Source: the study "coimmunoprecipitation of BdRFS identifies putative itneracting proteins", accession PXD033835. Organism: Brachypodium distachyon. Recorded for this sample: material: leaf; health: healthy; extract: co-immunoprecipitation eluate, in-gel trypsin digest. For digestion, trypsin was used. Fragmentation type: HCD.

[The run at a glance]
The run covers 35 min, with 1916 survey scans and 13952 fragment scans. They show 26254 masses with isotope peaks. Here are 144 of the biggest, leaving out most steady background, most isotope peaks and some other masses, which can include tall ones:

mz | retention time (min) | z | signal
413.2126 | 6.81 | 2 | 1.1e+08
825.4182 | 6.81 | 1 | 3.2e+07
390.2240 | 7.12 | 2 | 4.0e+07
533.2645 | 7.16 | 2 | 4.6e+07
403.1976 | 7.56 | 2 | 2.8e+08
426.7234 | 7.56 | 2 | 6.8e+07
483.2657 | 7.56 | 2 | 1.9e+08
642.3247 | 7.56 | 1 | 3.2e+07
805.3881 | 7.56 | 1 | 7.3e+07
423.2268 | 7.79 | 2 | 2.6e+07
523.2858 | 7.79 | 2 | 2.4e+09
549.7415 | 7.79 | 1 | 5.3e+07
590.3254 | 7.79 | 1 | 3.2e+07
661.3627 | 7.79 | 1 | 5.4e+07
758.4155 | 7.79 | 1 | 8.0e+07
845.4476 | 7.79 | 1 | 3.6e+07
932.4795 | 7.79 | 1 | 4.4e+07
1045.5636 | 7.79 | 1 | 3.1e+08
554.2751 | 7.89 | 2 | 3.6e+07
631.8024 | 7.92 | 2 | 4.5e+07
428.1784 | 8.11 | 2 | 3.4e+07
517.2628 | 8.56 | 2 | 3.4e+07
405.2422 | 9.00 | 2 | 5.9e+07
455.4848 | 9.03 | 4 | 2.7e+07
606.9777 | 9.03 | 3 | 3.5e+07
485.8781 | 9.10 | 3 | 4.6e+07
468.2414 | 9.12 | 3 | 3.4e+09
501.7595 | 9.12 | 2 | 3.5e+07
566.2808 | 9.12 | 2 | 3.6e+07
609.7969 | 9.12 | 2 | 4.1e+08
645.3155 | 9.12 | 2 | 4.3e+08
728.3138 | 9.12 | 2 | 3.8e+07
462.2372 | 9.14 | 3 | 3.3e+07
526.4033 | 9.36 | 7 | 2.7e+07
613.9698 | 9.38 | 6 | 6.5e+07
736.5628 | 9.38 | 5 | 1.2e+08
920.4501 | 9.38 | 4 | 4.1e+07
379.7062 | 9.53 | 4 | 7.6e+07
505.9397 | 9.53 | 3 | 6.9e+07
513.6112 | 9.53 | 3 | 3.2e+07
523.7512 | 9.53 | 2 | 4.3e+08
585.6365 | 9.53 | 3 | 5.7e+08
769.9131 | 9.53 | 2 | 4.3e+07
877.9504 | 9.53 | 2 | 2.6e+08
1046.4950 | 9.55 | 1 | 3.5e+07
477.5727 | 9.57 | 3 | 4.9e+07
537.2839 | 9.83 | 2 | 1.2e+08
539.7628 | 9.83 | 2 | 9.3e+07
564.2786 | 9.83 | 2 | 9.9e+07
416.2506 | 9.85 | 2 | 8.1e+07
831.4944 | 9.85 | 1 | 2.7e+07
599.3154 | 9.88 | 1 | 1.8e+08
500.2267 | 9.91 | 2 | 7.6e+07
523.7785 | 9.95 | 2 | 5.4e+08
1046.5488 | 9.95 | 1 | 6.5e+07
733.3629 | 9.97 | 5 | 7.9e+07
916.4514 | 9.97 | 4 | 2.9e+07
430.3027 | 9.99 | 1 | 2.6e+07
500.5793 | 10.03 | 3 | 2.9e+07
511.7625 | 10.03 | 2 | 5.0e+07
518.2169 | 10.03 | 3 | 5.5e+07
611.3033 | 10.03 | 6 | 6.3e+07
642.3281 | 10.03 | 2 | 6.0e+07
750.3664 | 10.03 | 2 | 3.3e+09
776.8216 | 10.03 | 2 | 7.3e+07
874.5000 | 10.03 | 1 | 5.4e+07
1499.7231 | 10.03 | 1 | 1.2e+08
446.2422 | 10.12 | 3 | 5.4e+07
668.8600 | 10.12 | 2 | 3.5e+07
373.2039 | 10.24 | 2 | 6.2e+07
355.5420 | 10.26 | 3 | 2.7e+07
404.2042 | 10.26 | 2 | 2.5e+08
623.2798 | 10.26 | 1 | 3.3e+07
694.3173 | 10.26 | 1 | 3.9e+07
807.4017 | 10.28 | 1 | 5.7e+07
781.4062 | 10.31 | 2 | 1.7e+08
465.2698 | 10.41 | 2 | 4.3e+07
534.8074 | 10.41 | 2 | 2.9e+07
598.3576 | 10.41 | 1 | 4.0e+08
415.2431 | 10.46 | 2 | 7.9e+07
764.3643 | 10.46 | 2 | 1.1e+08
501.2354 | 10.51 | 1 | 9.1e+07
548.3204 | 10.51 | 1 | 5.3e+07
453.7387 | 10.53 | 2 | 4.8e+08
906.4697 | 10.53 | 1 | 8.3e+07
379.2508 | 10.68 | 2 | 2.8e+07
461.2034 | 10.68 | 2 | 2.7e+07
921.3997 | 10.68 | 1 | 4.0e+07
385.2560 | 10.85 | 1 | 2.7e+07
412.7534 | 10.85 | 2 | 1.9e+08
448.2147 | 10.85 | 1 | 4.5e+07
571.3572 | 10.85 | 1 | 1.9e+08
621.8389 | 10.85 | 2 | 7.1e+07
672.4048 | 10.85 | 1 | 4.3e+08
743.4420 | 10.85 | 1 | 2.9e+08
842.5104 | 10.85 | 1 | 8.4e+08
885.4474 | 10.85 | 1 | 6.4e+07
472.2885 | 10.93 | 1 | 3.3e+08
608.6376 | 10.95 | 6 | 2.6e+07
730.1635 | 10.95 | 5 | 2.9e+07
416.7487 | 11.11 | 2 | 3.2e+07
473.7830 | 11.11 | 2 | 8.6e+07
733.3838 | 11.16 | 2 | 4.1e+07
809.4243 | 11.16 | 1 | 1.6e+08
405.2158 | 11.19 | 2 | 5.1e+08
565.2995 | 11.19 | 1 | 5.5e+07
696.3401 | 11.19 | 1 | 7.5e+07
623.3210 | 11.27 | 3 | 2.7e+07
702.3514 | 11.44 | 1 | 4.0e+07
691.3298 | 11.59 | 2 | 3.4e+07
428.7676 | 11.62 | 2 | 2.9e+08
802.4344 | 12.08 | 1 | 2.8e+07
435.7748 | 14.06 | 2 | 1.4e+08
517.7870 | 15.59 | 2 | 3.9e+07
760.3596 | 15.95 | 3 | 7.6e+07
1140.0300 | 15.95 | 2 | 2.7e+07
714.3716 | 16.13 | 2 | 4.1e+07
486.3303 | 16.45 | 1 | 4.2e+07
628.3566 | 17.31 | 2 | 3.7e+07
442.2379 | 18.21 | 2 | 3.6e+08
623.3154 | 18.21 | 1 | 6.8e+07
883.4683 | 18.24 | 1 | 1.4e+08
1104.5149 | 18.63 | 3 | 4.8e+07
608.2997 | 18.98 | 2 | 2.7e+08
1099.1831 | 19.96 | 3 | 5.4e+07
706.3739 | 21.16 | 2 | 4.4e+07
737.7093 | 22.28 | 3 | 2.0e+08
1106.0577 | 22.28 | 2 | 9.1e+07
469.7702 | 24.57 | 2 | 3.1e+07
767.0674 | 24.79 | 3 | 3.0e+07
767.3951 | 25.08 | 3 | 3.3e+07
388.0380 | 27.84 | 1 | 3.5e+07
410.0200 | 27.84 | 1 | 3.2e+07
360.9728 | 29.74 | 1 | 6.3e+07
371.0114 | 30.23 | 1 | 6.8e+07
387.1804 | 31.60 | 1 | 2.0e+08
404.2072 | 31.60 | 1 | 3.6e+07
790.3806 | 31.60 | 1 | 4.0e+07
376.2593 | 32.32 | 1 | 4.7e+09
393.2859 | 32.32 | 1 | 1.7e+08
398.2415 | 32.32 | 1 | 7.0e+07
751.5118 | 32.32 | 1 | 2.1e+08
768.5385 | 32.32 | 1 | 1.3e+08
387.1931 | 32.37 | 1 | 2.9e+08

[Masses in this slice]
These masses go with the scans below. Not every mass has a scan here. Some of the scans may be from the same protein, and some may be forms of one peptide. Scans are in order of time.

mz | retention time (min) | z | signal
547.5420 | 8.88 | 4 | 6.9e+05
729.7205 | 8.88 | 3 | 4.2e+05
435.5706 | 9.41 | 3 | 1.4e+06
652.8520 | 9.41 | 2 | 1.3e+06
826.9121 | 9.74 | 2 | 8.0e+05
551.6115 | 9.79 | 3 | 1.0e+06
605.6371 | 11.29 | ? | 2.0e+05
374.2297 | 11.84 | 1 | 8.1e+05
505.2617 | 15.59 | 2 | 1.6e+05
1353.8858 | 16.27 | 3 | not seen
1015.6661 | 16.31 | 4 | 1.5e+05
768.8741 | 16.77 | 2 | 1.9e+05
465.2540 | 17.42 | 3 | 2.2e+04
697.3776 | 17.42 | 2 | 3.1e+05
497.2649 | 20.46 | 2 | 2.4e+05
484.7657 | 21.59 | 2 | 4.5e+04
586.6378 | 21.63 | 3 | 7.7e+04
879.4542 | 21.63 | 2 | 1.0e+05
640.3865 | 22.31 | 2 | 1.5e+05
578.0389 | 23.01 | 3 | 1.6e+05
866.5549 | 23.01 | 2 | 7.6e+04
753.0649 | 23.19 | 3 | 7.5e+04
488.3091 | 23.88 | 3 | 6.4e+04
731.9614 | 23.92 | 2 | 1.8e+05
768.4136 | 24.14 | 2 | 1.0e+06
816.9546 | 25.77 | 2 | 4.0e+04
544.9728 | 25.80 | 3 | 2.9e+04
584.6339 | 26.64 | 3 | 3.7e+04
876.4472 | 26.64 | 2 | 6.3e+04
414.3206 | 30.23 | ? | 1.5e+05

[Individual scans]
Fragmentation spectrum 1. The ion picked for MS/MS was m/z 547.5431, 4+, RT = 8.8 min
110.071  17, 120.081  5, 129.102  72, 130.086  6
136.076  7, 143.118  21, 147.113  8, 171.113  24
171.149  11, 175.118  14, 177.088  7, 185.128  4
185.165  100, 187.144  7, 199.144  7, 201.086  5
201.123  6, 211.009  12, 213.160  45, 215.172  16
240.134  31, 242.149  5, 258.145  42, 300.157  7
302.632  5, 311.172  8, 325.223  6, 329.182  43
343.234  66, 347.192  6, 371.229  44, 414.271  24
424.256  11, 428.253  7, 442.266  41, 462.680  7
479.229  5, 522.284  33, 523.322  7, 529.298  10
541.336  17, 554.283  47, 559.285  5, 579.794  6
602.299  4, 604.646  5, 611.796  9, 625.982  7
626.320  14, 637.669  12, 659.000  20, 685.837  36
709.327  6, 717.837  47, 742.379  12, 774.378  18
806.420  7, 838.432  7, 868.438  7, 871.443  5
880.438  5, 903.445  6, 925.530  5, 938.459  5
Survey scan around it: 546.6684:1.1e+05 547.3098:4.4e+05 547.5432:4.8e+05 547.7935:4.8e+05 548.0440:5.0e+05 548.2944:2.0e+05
Ion assignments: {"y1 +R": 175.12, "y8++": 554.28, "y9++ +D": 611.80, "y11++ +PD": 717.84, "y12++ +L": 774.38, "y13++ +K": 838.43, "y13+++": 559.29, "y14+++ +E": 602.30, "y15++ +A": 938.46, "y15+++": 625.98, "y16+++ +V": 659.00, "b2 +IV": 213.16, "y8-CH4SO++": 522.28, "y9-CH4SO++": 579.79, "y11-CH4SO++": 685.84, "y11-NH3++": 709.33, "y12-CH4SO++": 742.38, "b15-NH3++": 868.44, "a2": 185.17, "VAE internal": 300.16, "AEK-H2O internal": 311.17, "AEK internal": 329.18, "EKL internal": 371.23, "VAEK internal": 428.25, "AEKL internal": 442.27, "H immonium": 110.07, "y15+++ iso1": 626.32}
Possible sequences: {"IVVAEKLPDDHRHQNLM(ox)R": "99%"}
Protein: HTH La-type RNA-binding domain-containing protein (LOC100831659, I1I957)

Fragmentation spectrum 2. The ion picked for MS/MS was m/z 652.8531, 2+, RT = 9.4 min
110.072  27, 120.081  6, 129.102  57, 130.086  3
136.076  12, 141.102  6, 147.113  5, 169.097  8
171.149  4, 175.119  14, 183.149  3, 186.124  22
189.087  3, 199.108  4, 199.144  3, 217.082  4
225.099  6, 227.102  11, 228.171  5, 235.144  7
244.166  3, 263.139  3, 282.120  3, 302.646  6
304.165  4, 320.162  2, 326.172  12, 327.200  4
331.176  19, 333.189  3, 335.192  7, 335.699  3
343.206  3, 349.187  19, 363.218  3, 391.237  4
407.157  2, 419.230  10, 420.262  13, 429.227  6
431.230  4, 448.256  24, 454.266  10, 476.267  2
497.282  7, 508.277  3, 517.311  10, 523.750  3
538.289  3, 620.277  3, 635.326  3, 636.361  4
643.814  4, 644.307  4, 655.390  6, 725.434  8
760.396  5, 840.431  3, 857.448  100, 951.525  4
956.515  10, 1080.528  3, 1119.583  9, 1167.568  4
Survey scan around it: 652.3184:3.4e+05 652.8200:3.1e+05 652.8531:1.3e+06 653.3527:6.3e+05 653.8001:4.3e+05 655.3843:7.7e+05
Ion assignments: {"y1 +R": 175.12, "y5": 517.31, "y8 +GAD": 760.40, "y9 +P": 857.45, "y9++": 429.23, "y10 +V": 956.52, "y11 +Y": 1119.58, "b2 +GK": 186.12, "b3 +Y": 349.19, "b4 +V": 448.26, "b2-NH3": 169.10, "b3-H2O": 331.18, "b4-NH3": 431.23, "a4": 420.26, "YV-CO internal": 235.14, "YV internal": 263.14, "KYV internal": 391.24, "Y immonium": 136.08}
Possible sequences: {"GKYVPGADVSGVR": "99%"}
Protein: U4/U6.U5 small nuclear ribonucleoprotein 27kDa protein domain-containing protein (LOC100845591, I1HLB3)

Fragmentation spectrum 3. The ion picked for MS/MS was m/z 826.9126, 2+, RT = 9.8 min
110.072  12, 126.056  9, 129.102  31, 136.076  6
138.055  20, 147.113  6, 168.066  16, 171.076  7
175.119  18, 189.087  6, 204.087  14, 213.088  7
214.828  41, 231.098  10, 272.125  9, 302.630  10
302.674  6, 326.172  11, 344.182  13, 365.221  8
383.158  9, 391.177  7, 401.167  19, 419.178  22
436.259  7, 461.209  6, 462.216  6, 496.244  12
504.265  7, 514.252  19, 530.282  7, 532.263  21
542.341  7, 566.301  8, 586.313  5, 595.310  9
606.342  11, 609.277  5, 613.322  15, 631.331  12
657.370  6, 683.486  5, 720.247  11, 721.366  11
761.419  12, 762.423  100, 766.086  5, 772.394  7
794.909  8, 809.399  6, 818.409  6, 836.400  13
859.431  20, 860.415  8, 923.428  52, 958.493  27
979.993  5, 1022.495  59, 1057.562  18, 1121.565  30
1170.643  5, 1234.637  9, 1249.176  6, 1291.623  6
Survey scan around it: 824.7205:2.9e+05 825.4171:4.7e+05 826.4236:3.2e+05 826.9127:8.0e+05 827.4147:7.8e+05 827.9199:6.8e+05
Ion assignments: {"y1 +R": 175.12, "y5": 606.34, "y6 +D": 721.37, "y7 +D": 836.40, "y8 +S": 923.43, "y8++": 462.22, "y9 +V": 1022.50, "y10 +V": 1121.57, "y11 +L": 1234.64, "b2 +TS": 189.09, "b4 +TE": 419.18, "b5 +L": 532.26, "b6 +V": 631.33, "y5-CH4SO": 542.34, "y6-CH4SO": 657.37, "y7-CH4SO": 772.39, "y8-CH4SO": 859.43, "y9-CH4SO": 958.49, "y10-CH4SO": 1057.56, "y11-CH4SO": 1170.64, "b2-H2O": 171.08, "b3-H2O": 272.13, "b4-H2O": 401.17, "b5-H2O": 514.25, "b6-H2O": 613.32, "a5": 504.27, "precursor-CH4SO++": 794.91, "TEL-H2O internal": 326.17, "TEL internal": 344.18}
Possible sequences: {"TSTELVVSDDGKM(ox)VR": "99%"}
Protein: HTH La-type RNA-binding domain-containing protein (LOC100831659, I1I957)

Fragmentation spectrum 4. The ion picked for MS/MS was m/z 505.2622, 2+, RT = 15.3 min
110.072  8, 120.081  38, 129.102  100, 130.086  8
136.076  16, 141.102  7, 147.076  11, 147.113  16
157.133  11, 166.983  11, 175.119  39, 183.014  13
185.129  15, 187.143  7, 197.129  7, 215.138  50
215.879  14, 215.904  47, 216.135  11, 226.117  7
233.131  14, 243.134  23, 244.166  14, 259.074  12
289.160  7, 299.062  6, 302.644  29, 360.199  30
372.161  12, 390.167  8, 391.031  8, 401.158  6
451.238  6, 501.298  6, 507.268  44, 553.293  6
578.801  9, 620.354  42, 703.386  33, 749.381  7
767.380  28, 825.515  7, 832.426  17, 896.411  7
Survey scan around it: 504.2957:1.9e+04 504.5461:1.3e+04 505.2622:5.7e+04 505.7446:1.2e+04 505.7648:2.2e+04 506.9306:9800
Ion assignments: {"y1 +R": 175.12, "y2 +N": 289.16, "y3 +A": 360.20, "y4 +F": 507.27, "y5 +L": 620.35, "y6 +M(ox)": 767.38, "b2 +IE": 243.13, "b3 +M(ox)": 390.17, "y6-CH4SO": 703.39, "y7-CH4SO": 832.43, "b3-H2O": 372.16, "a2": 215.14, "F immonium": 120.08}
Possible sequences: {"IEM(ox)LFANR": "99%"}
Protein: HTH La-type RNA-binding domain-containing protein (LOC100831659, I1I957)

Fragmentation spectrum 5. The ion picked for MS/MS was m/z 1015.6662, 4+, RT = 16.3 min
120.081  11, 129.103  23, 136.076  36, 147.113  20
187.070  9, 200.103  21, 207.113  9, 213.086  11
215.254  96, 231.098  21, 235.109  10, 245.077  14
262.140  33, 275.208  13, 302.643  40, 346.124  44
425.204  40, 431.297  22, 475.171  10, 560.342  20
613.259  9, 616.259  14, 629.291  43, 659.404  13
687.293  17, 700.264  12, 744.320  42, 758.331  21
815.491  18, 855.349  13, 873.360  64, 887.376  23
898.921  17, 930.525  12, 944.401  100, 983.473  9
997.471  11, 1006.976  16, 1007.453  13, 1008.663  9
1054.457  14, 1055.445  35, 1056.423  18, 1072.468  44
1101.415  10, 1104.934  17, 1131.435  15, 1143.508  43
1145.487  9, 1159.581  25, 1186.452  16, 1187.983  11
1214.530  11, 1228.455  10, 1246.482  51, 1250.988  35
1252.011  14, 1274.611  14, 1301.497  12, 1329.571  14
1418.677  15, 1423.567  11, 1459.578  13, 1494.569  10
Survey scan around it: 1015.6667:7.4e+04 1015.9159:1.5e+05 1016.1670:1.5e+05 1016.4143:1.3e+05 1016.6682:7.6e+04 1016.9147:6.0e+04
Ion assignments: {"y1 +K": 147.11, "y2 +D": 262.14, "y3 +Y": 425.20, "y5 +GF": 629.29, "y6 +D": 744.32, "y7 +E": 873.36, "y8 +A": 944.40, "y9 +Q": 1072.47, "y10 +A": 1143.51, "y11 +A": 1214.53, "y12 +D": 1329.57, "b6": 616.26, "b7 +A": 687.29, "b8 +A": 758.33, "b9 +E": 887.38, "b11 +ED": 1131.44, "b12 +D": 1246.48, "b21++": 1104.93, "b23++ +YE": 1250.99, "b24++ +T": 1301.50, "b26++ +ED": 1423.57, "b28++ +AA": 1494.57, "y1-H2O": 129.10, "y7-H2O": 855.35, "y9-H2O": 1054.46, "y9-NH3": 1055.45, "b5-H2O++": 235.11, "b12-H2O": 1228.46, "DA internal": 187.07, "AQ internal": 200.10, "DP internal": 213.09, "ET internal": 231.10, "DE internal": 245.08, "TED internal": 346.12, "ETED internal": 475.17, "F immonium": 120.08, "Y immonium": 136.08}
Possible sequences: {"KGGDEEAAEEDDPDTTGHPQEYETEDAAQAEDGFYDK": "99%"}
Protein: HTH La-type RNA-binding domain-containing protein (LOC100831659, I1I957)

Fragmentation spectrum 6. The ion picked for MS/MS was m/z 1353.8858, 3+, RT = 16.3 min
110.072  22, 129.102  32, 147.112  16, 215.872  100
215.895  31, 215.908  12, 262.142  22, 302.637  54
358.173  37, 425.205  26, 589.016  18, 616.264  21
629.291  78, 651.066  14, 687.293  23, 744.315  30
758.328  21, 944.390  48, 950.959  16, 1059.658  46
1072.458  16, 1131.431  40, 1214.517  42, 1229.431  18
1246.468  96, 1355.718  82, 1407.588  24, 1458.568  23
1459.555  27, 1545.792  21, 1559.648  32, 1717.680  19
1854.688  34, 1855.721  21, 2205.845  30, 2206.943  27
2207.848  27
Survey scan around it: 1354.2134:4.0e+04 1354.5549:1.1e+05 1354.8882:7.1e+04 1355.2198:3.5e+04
Same neutral mass as scan 5, at another charge and at about the same time. Recurring here: scan 5's y1, y2, y3, y5, y6, y8, y9 and y11.
Ion assignments: {"y1 +K": 147.11, "y2 +D": 262.14, "y3 +Y": 425.21, "y5 +GF": 629.29, "y6 +D": 744.32, "y8 +AE": 944.39, "y9 +Q": 1072.46, "y11 +AA": 1214.52, "y14 +TED": 1559.65, "y25++": 1407.59, "b4": 358.17, "b6 +EE": 616.26, "b7 +A": 687.29, "b8 +A": 758.33, "b11 +EED": 1131.43, "b12 +D": 1246.47, "b14 +PD": 1458.57, "b17 +TTG": 1717.68, "y1-H2O": 129.10, "b12-NH3": 1229.43, "H immonium": 110.07}
Possible sequences: {"KGGDEEAAEEDDPDTTGHPQEYETEDAAQAEDGFYDK": "90%"}
Protein: HTH La-type RNA-binding domain-containing protein (LOC100831659, I1I957)

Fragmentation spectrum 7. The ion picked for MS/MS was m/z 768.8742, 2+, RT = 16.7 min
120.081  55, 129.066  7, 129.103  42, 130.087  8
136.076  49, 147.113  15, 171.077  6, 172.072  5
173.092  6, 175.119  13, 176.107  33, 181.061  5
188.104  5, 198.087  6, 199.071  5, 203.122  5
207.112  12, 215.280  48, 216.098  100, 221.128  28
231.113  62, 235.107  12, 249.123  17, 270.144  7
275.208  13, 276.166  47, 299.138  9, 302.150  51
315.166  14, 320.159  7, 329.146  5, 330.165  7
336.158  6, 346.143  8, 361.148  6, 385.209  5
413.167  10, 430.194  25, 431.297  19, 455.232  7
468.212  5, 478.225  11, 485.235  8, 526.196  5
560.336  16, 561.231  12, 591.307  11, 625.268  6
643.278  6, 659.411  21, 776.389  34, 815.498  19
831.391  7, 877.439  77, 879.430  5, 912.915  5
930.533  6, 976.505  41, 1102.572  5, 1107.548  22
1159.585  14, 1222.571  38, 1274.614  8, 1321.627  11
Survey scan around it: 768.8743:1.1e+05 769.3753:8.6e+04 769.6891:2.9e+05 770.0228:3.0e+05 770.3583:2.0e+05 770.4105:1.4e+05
Ion assignments: {"y1 +R": 175.12, "y2 +T": 276.17, "y4 +SD": 478.23, "y5 +L": 591.31, "y7 +GQ": 776.39, "y8 +T": 877.44, "y9 +V": 976.51, "y10 +M": 1107.55, "y11 +D": 1222.57, "b2 +TN": 216.10, "b3 +V": 315.17, "b4 +D": 430.19, "b5 +M": 561.23, "b2-H2O": 198.09, "b2-NH3": 199.07, "b4-NH3": 413.17, "b6-NH3": 643.28, "a2": 188.10, "NVD internal": 329.15, "VDM internal": 346.14}
Possible sequences: {"TNVDMVTGQLSDTR": "99%"}
Protein: DNA damage-binding protein 1 (LOC100843379, I1HX09)

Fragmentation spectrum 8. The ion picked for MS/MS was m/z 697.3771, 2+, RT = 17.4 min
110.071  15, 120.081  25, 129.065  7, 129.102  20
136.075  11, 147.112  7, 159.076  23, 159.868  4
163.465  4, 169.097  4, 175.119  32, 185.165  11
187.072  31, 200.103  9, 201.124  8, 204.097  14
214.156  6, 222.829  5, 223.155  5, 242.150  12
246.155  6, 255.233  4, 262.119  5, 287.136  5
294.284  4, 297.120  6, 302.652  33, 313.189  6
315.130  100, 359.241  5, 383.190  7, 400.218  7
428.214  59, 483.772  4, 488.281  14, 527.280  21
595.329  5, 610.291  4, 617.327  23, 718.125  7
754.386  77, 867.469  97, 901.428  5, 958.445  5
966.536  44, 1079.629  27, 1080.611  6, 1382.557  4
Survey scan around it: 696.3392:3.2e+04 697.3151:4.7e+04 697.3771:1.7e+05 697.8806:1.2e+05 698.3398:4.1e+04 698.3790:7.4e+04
Ion assignments: {"y1 +R": 175.12, "y2 +A": 246.16, "y3 +L": 359.24, "y4 +E": 488.28, "y5 +E": 617.33, "y6 +H": 754.39, "y7 +I": 867.47, "y8 +V": 966.54, "y8++": 483.77, "y9 +L": 1079.63, "b2 +DA": 187.07, "b3 +Q": 315.13, "b4 +L": 428.21, "b5 +V": 527.28, "b3-H2O": 297.12, "a2": 159.08, "a3": 287.14, "a4": 400.22, "AQ internal": 200.10, "QL-CO internal": 214.16, "QL internal": 242.15, "AQL internal": 313.19, "H immonium": 110.07}
Possible sequences: {"DAQLVIHEELAR": "99%"}
Protein: HTH La-type RNA-binding domain-containing protein (LOC100831659, I1I957)

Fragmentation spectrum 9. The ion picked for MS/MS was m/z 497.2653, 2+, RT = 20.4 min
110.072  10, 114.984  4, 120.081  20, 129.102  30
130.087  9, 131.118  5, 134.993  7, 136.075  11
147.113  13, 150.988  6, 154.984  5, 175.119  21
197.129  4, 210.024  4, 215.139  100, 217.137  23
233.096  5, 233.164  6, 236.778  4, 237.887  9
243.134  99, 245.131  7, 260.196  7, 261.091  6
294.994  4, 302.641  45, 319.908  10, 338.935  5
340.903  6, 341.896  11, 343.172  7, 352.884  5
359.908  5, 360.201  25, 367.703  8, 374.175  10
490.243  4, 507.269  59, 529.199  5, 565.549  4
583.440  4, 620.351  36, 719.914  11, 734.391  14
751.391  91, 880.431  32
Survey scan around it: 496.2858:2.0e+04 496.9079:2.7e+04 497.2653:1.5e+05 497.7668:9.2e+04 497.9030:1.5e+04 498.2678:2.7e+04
Compared with scan 4, this peptide measures about 15.99 Da lighter. Shared peaks include that scan's b2, y1, y3, y4 and y5. Moved by the same mass: that scan's b3 to 374.18, y6 to 751.39.
Ion assignments: {"y1 +R": 175.12, "y3 +AN": 360.20, "y4 +F": 507.27, "y5 +L": 620.35, "y6 +M": 751.39, "y7 +E": 880.43, "b2 +IE": 243.13, "b3 +M": 374.18, "y3-NH3": 343.17, "y4-NH3": 490.24, "a2": 215.14, "ML-CO internal": 217.14, "EM-CO internal": 233.10, "ML internal": 245.13, "EM internal": 261.09, "F immonium": 120.08}
Possible sequences: {"IEMLFANR": "99%"}
Protein: HTH La-type RNA-binding domain-containing protein (LOC100831659, I1I957)

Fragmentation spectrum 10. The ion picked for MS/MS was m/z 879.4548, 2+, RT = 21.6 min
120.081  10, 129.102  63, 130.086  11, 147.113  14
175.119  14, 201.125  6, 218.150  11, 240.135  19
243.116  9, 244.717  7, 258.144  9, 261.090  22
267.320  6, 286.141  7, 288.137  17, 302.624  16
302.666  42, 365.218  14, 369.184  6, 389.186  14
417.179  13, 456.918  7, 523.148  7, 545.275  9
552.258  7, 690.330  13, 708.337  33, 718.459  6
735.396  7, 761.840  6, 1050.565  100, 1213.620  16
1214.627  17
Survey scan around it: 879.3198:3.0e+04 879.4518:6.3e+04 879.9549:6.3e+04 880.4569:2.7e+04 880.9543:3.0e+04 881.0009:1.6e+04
Ion assignments: {"y1 +K": 147.11, "y2 +A": 218.15, "y3 +F": 365.22, "y9": 1050.57, "y10 +Y": 1213.62, "b3 +GVM": 288.14, "b4 +E": 417.18, "b5 +K": 545.28, "b6 +Y": 708.34, "y1-NH3": 130.09, "y2-NH3": 201.13, "b6-H2O": 690.33, "a2": 129.10, "a4": 389.19, "EK-H2O internal": 240.14, "EK internal": 258.14, "ME internal": 261.09, "F immonium": 120.08, "y10 iso1": 1214.63}
Possible sequences: {"GVMEKYPPYQSIFAK": "99%"}
Protein: V-type proton ATPase subunit (LOC100827887, I1HNY4)

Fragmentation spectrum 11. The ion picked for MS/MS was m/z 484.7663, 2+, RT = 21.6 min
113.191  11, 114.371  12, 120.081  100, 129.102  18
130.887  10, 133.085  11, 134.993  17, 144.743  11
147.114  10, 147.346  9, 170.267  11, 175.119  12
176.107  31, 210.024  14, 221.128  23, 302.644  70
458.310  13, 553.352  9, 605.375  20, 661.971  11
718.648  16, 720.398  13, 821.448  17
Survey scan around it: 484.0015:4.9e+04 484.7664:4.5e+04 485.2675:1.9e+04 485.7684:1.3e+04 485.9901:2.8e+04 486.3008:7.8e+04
Ion assignments: {"y1 +R": 175.12, "y4 +ALV": 458.31, "y5 +F": 605.38, "y6 +D": 720.40, "y7 +T": 821.45, "a2": 221.13, "F immonium": 120.08}
Possible sequences: {"FTDFALVR": "95%"}
Protein: Dynamin-related protein 5A (LOC100831947, I1HGL5)

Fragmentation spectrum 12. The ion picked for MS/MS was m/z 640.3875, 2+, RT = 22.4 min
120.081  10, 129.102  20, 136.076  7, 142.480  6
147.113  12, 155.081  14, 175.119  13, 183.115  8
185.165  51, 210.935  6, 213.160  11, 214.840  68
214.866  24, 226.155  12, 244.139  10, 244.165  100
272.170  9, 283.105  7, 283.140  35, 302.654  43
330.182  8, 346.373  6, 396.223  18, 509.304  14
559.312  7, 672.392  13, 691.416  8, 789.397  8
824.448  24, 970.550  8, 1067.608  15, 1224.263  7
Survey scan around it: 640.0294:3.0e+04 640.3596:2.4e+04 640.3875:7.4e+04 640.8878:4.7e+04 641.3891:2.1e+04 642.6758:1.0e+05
Ion assignments: {"y1 +K": 147.11, "y2 +P": 244.17, "y5 +TVD": 559.31, "y6 +L": 672.39, "y9 +GQL": 970.55, "y10 +P": 1067.61, "b2 +IV": 213.16, "y1-H2O": 129.10, "y2-H2O": 226.16, "a2": 185.17, "PGQ internal": 283.14, "PGQL internal": 396.22, "PGQLL internal": 509.30}
Possible sequences: {"IVPGQLLTVDPK": "99%"}
Protein: DNA damage-binding protein 1 (LOC100843379, I1HX09)

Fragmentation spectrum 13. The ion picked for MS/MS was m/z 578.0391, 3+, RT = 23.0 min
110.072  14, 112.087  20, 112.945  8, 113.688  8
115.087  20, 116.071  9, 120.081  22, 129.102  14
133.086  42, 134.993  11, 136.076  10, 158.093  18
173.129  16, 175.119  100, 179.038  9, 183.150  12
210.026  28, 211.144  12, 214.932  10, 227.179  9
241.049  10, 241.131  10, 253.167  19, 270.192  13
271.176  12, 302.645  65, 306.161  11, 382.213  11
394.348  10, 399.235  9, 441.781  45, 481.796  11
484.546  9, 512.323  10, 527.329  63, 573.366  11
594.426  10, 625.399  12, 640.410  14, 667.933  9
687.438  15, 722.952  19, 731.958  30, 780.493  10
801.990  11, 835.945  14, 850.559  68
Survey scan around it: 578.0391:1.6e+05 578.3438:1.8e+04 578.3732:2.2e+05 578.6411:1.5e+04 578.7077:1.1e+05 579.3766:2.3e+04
Ion assignments: {"y1 +R": 175.12, "y5": 527.33, "y6 +L": 640.41, "y8 +PL": 850.56, "y13++": 731.96, "b2 +IR": 270.19, "b3 +E": 399.24, "b4 +L": 512.32, "b5 +I": 625.40, "b7++ +TR": 441.78, "b12++": 687.44, "b13++ +A": 722.95, "y1-NH3": 158.09, "y2-NH3": 271.18, "b2-NH3": 253.17, "b3-NH3": 382.21, "b8-NH3++": 481.80, "PL-CO internal": 183.15, "PL internal": 211.14, "R-NH3 immonium": 112.09}
Possible sequences: {"IRELITRPLLPAALR": "99%"}
Protein: HTH La-type RNA-binding domain-containing protein (LOC100831659, I1I957)

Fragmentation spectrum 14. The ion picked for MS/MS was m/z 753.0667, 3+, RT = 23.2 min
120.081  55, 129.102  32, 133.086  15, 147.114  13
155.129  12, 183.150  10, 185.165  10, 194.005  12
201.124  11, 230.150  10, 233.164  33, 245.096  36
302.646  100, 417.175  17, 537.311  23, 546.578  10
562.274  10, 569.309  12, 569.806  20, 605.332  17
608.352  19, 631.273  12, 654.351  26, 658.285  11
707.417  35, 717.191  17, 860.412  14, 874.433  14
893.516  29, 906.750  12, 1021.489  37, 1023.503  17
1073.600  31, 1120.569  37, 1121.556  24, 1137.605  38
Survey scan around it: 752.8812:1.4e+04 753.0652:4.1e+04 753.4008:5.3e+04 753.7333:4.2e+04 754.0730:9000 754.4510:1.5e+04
Ion assignments: {"y1 +K": 147.11, "y4 +SFR": 537.31, "y5 +A": 608.35, "y6 +V": 707.42, "y8 +SV": 893.52, "y10 +PM(ox)": 1137.61, "y10++": 569.31, "b5": 605.33, "b8 +PDG": 874.43, "b9 +F": 1021.49, "b10 +V": 1120.57, "y1-H2O": 129.10, "a2": 233.16, "TK internal": 230.15, "PM(ox) internal": 245.10, "PDGF internal": 417.18, "F immonium": 120.08}
Possible sequences: {"FITKDPDGFVPM(ox)SVVASFRK": "90%"}
Protein: HTH La-type RNA-binding domain-containing protein (LOC100831659, I1I957)

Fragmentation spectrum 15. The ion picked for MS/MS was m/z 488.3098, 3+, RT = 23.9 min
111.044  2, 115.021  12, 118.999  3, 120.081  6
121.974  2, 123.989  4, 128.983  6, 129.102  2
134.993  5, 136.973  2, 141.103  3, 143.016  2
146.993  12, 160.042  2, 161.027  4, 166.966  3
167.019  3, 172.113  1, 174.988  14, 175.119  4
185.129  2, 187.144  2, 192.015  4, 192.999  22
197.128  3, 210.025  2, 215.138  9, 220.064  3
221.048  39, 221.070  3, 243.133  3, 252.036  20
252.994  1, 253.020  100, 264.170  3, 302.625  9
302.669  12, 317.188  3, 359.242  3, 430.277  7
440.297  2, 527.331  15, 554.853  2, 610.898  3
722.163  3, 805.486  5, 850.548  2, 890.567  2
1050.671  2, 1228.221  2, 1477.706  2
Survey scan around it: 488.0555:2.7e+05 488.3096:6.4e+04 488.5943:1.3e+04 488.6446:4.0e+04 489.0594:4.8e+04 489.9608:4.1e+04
Compared with scan 13, the neutral mass is about 269.19 Da lighter. The peaks in common include that scan's y1, y5 and y8. Shifted by that mass: that scan's b4 to 243.13 (b2 here).
Ion assignments: {"y1 +R": 175.12, "y3 +AL": 359.24, "y4 +A": 430.28, "y5 +P": 527.33, "y5++": 264.17, "y8 +PLL": 850.55, "y11++ +ITR": 610.90, "b2 +EL": 243.13, "b7-H2O": 805.49, "a2": 215.14}
Possible sequences: {"ELITRPLLPAALR": "90%"}
Protein: HTH La-type RNA-binding domain-containing protein (LOC100831659, I1I957)

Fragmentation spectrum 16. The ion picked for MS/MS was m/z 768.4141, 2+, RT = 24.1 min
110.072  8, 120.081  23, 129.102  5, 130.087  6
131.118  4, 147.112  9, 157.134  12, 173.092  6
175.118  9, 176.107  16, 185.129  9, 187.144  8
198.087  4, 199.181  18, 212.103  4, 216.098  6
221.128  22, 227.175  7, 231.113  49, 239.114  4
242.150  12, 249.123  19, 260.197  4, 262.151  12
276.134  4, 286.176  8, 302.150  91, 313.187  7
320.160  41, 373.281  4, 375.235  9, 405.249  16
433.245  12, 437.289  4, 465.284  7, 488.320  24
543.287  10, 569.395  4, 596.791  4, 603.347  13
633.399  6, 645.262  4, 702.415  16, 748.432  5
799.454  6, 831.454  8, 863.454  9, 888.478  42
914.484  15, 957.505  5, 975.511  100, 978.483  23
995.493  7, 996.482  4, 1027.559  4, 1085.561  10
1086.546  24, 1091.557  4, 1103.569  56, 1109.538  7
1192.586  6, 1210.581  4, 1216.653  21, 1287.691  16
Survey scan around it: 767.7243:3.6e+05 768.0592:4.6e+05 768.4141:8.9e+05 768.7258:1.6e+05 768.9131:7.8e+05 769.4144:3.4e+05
Ion assignments: none made
Possible sequences: no confident match

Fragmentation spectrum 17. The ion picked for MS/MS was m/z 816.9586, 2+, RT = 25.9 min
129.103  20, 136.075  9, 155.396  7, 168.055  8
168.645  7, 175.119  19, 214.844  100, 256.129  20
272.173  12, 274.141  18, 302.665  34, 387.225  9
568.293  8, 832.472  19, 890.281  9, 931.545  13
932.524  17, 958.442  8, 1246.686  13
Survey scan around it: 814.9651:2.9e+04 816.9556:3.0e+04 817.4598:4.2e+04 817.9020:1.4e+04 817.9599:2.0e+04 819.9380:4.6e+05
Ion assignments: {"y1 +R": 175.12, "y2 +P": 272.17, "y7": 832.47, "y8 +V": 931.55, "y11 +ESV": 1246.69, "b3 +SSV": 274.14, "b4 +L": 387.23, "b3-H2O": 256.13}
Possible sequences: {"SSVLESVVGKDFLPR": "90%"}
Protein: Dynamin-related protein 5A (LOC100831947, I1HGL5)

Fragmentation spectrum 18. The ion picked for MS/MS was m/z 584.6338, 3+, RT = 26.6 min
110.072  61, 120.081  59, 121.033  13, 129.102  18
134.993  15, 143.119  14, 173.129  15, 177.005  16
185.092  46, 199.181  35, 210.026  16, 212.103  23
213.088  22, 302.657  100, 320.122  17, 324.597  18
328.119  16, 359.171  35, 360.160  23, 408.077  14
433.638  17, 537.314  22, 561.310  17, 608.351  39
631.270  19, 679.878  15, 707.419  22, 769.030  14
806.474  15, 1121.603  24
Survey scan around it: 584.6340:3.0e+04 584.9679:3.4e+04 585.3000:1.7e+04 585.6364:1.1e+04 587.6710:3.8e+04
Relative to scan 14, this peptide measures about 505.30 Da lighter. The peaks in common include that scan's y4, y5 and y6.
Ion assignments: {"y4": 537.31, "y5 +A": 608.35, "y6 +V": 707.42, "y10": 1121.60, "y10++": 561.31, "b2 +DP": 213.09, "b3 +D": 328.12, "b6 +GFV": 631.27, "y1-H2O": 129.10, "a2": 185.09, "DGF internal": 320.12, "F immonium": 120.08}
Possible sequences: {"DPDGFVPMSVVASFRK": "90%"}
Protein: HTH La-type RNA-binding domain-containing protein (LOC100831659, I1I957)

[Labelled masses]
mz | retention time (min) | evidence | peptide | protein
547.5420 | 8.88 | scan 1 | IVVAEKLPDDHRHQNLM(ox)R | HTH La-type RNA-binding domain-containing protein (I1I957)
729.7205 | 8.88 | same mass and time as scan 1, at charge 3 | IVVAEKLPDDHRHQNLM(ox)R | HTH La-type RNA-binding domain-containing protein (I1I957)
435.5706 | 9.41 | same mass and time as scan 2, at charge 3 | GKYVPGADVSGVR | U4/U6.U5 small nuclear ribonucleoprotein 27kDa protein domain-containing protein (I1HLB3)
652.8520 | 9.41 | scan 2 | GKYVPGADVSGVR | U4/U6.U5 small nuclear ribonucleoprotein 27kDa protein domain-containing protein (I1HLB3)
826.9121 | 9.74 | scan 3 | TSTELVVSDDGKM(ox)VR | HTH La-type RNA-binding domain-containing protein (I1I957)
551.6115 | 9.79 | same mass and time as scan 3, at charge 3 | TSTELVVSDDGKM(ox)VR | HTH La-type RNA-binding domain-containing protein (I1I957)
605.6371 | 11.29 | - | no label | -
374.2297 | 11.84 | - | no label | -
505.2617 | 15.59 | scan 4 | IEM(ox)LFANR | HTH La-type RNA-binding domain-containing protein (I1I957)
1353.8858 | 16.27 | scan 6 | KGGDEEAAEEDDPDTTGHPQEYETEDAAQAEDGFYDK | HTH La-type RNA-binding domain-containing protein (I1I957)
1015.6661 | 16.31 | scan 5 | KGGDEEAAEEDDPDTTGHPQEYETEDAAQAEDGFYDK | HTH La-type RNA-binding domain-containing protein (I1I957)
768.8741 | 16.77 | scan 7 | TNVDMVTGQLSDTR | DNA damage-binding protein 1 (I1HX09)
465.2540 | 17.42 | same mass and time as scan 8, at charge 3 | DAQLVIHEELAR | HTH La-type RNA-binding domain-containing protein (I1I957)
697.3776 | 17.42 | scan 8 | DAQLVIHEELAR | HTH La-type RNA-binding domain-containing protein (I1I957)
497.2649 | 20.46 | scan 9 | IEMLFANR | HTH La-type RNA-binding domain-containing protein (I1I957)
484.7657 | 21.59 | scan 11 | FTDFALVR | Dynamin-related protein 5A (I1HGL5)
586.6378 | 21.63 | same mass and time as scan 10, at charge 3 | GVMEKYPPYQSIFAK | V-type proton ATPase subunit (I1HNY4)
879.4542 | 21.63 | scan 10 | GVMEKYPPYQSIFAK | V-type proton ATPase subunit (I1HNY4)
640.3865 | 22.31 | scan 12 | IVPGQLLTVDPK | DNA damage-binding protein 1 (I1HX09)
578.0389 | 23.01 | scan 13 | IRELITRPLLPAALR | HTH La-type RNA-binding domain-containing protein (I1I957)
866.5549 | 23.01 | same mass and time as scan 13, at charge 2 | IRELITRPLLPAALR | HTH La-type RNA-binding domain-containing protein (I1I957)
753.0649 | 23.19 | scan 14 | FITKDPDGFVPM(ox)SVVASFRK | HTH La-type RNA-binding domain-containing protein (I1I957)
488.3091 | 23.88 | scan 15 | ELITRPLLPAALR | HTH La-type RNA-binding domain-containing protein (I1I957)
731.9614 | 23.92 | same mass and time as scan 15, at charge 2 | ELITRPLLPAALR | HTH La-type RNA-binding domain-containing protein (I1I957)
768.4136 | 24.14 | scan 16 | no label | -
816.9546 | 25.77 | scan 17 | SSVLESVVGKDFLPR | Dynamin-related protein 5A (I1HGL5)
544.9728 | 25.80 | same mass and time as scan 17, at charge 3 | SSVLESVVGKDFLPR | Dynamin-related protein 5A (I1HGL5)
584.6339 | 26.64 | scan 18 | DPDGFVPMSVVASFRK | HTH La-type RNA-binding domain-containing protein (I1I957)
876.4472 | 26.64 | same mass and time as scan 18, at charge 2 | DPDGFVPMSVVASFRK | HTH La-type RNA-binding domain-containing protein (I1I957)
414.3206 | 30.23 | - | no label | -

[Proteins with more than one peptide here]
- Scans 1, 3, 4, 5, 6, 8, 9, 13, 14, 15 and 18: 9 peptides of HTH La-type RNA-binding domain-containing protein (LOC100831659, I1I957). These scans cover residues 88-99, 123-172, 189-206, 238-245 and 293-329 of its 407 residues.
- Scans 7 and 12: 2 peptides of DNA damage-binding protein 1 (LOC100843379, I1HX09). These scans cover residues 125-136 and 683-696 of its 1228 residues.
- Scans 11 and 17: 2 peptides of Dynamin-related protein 5A (LOC100831947, I1HGL5). These scans cover residues 48-62 and 96-103 of its 609 residues.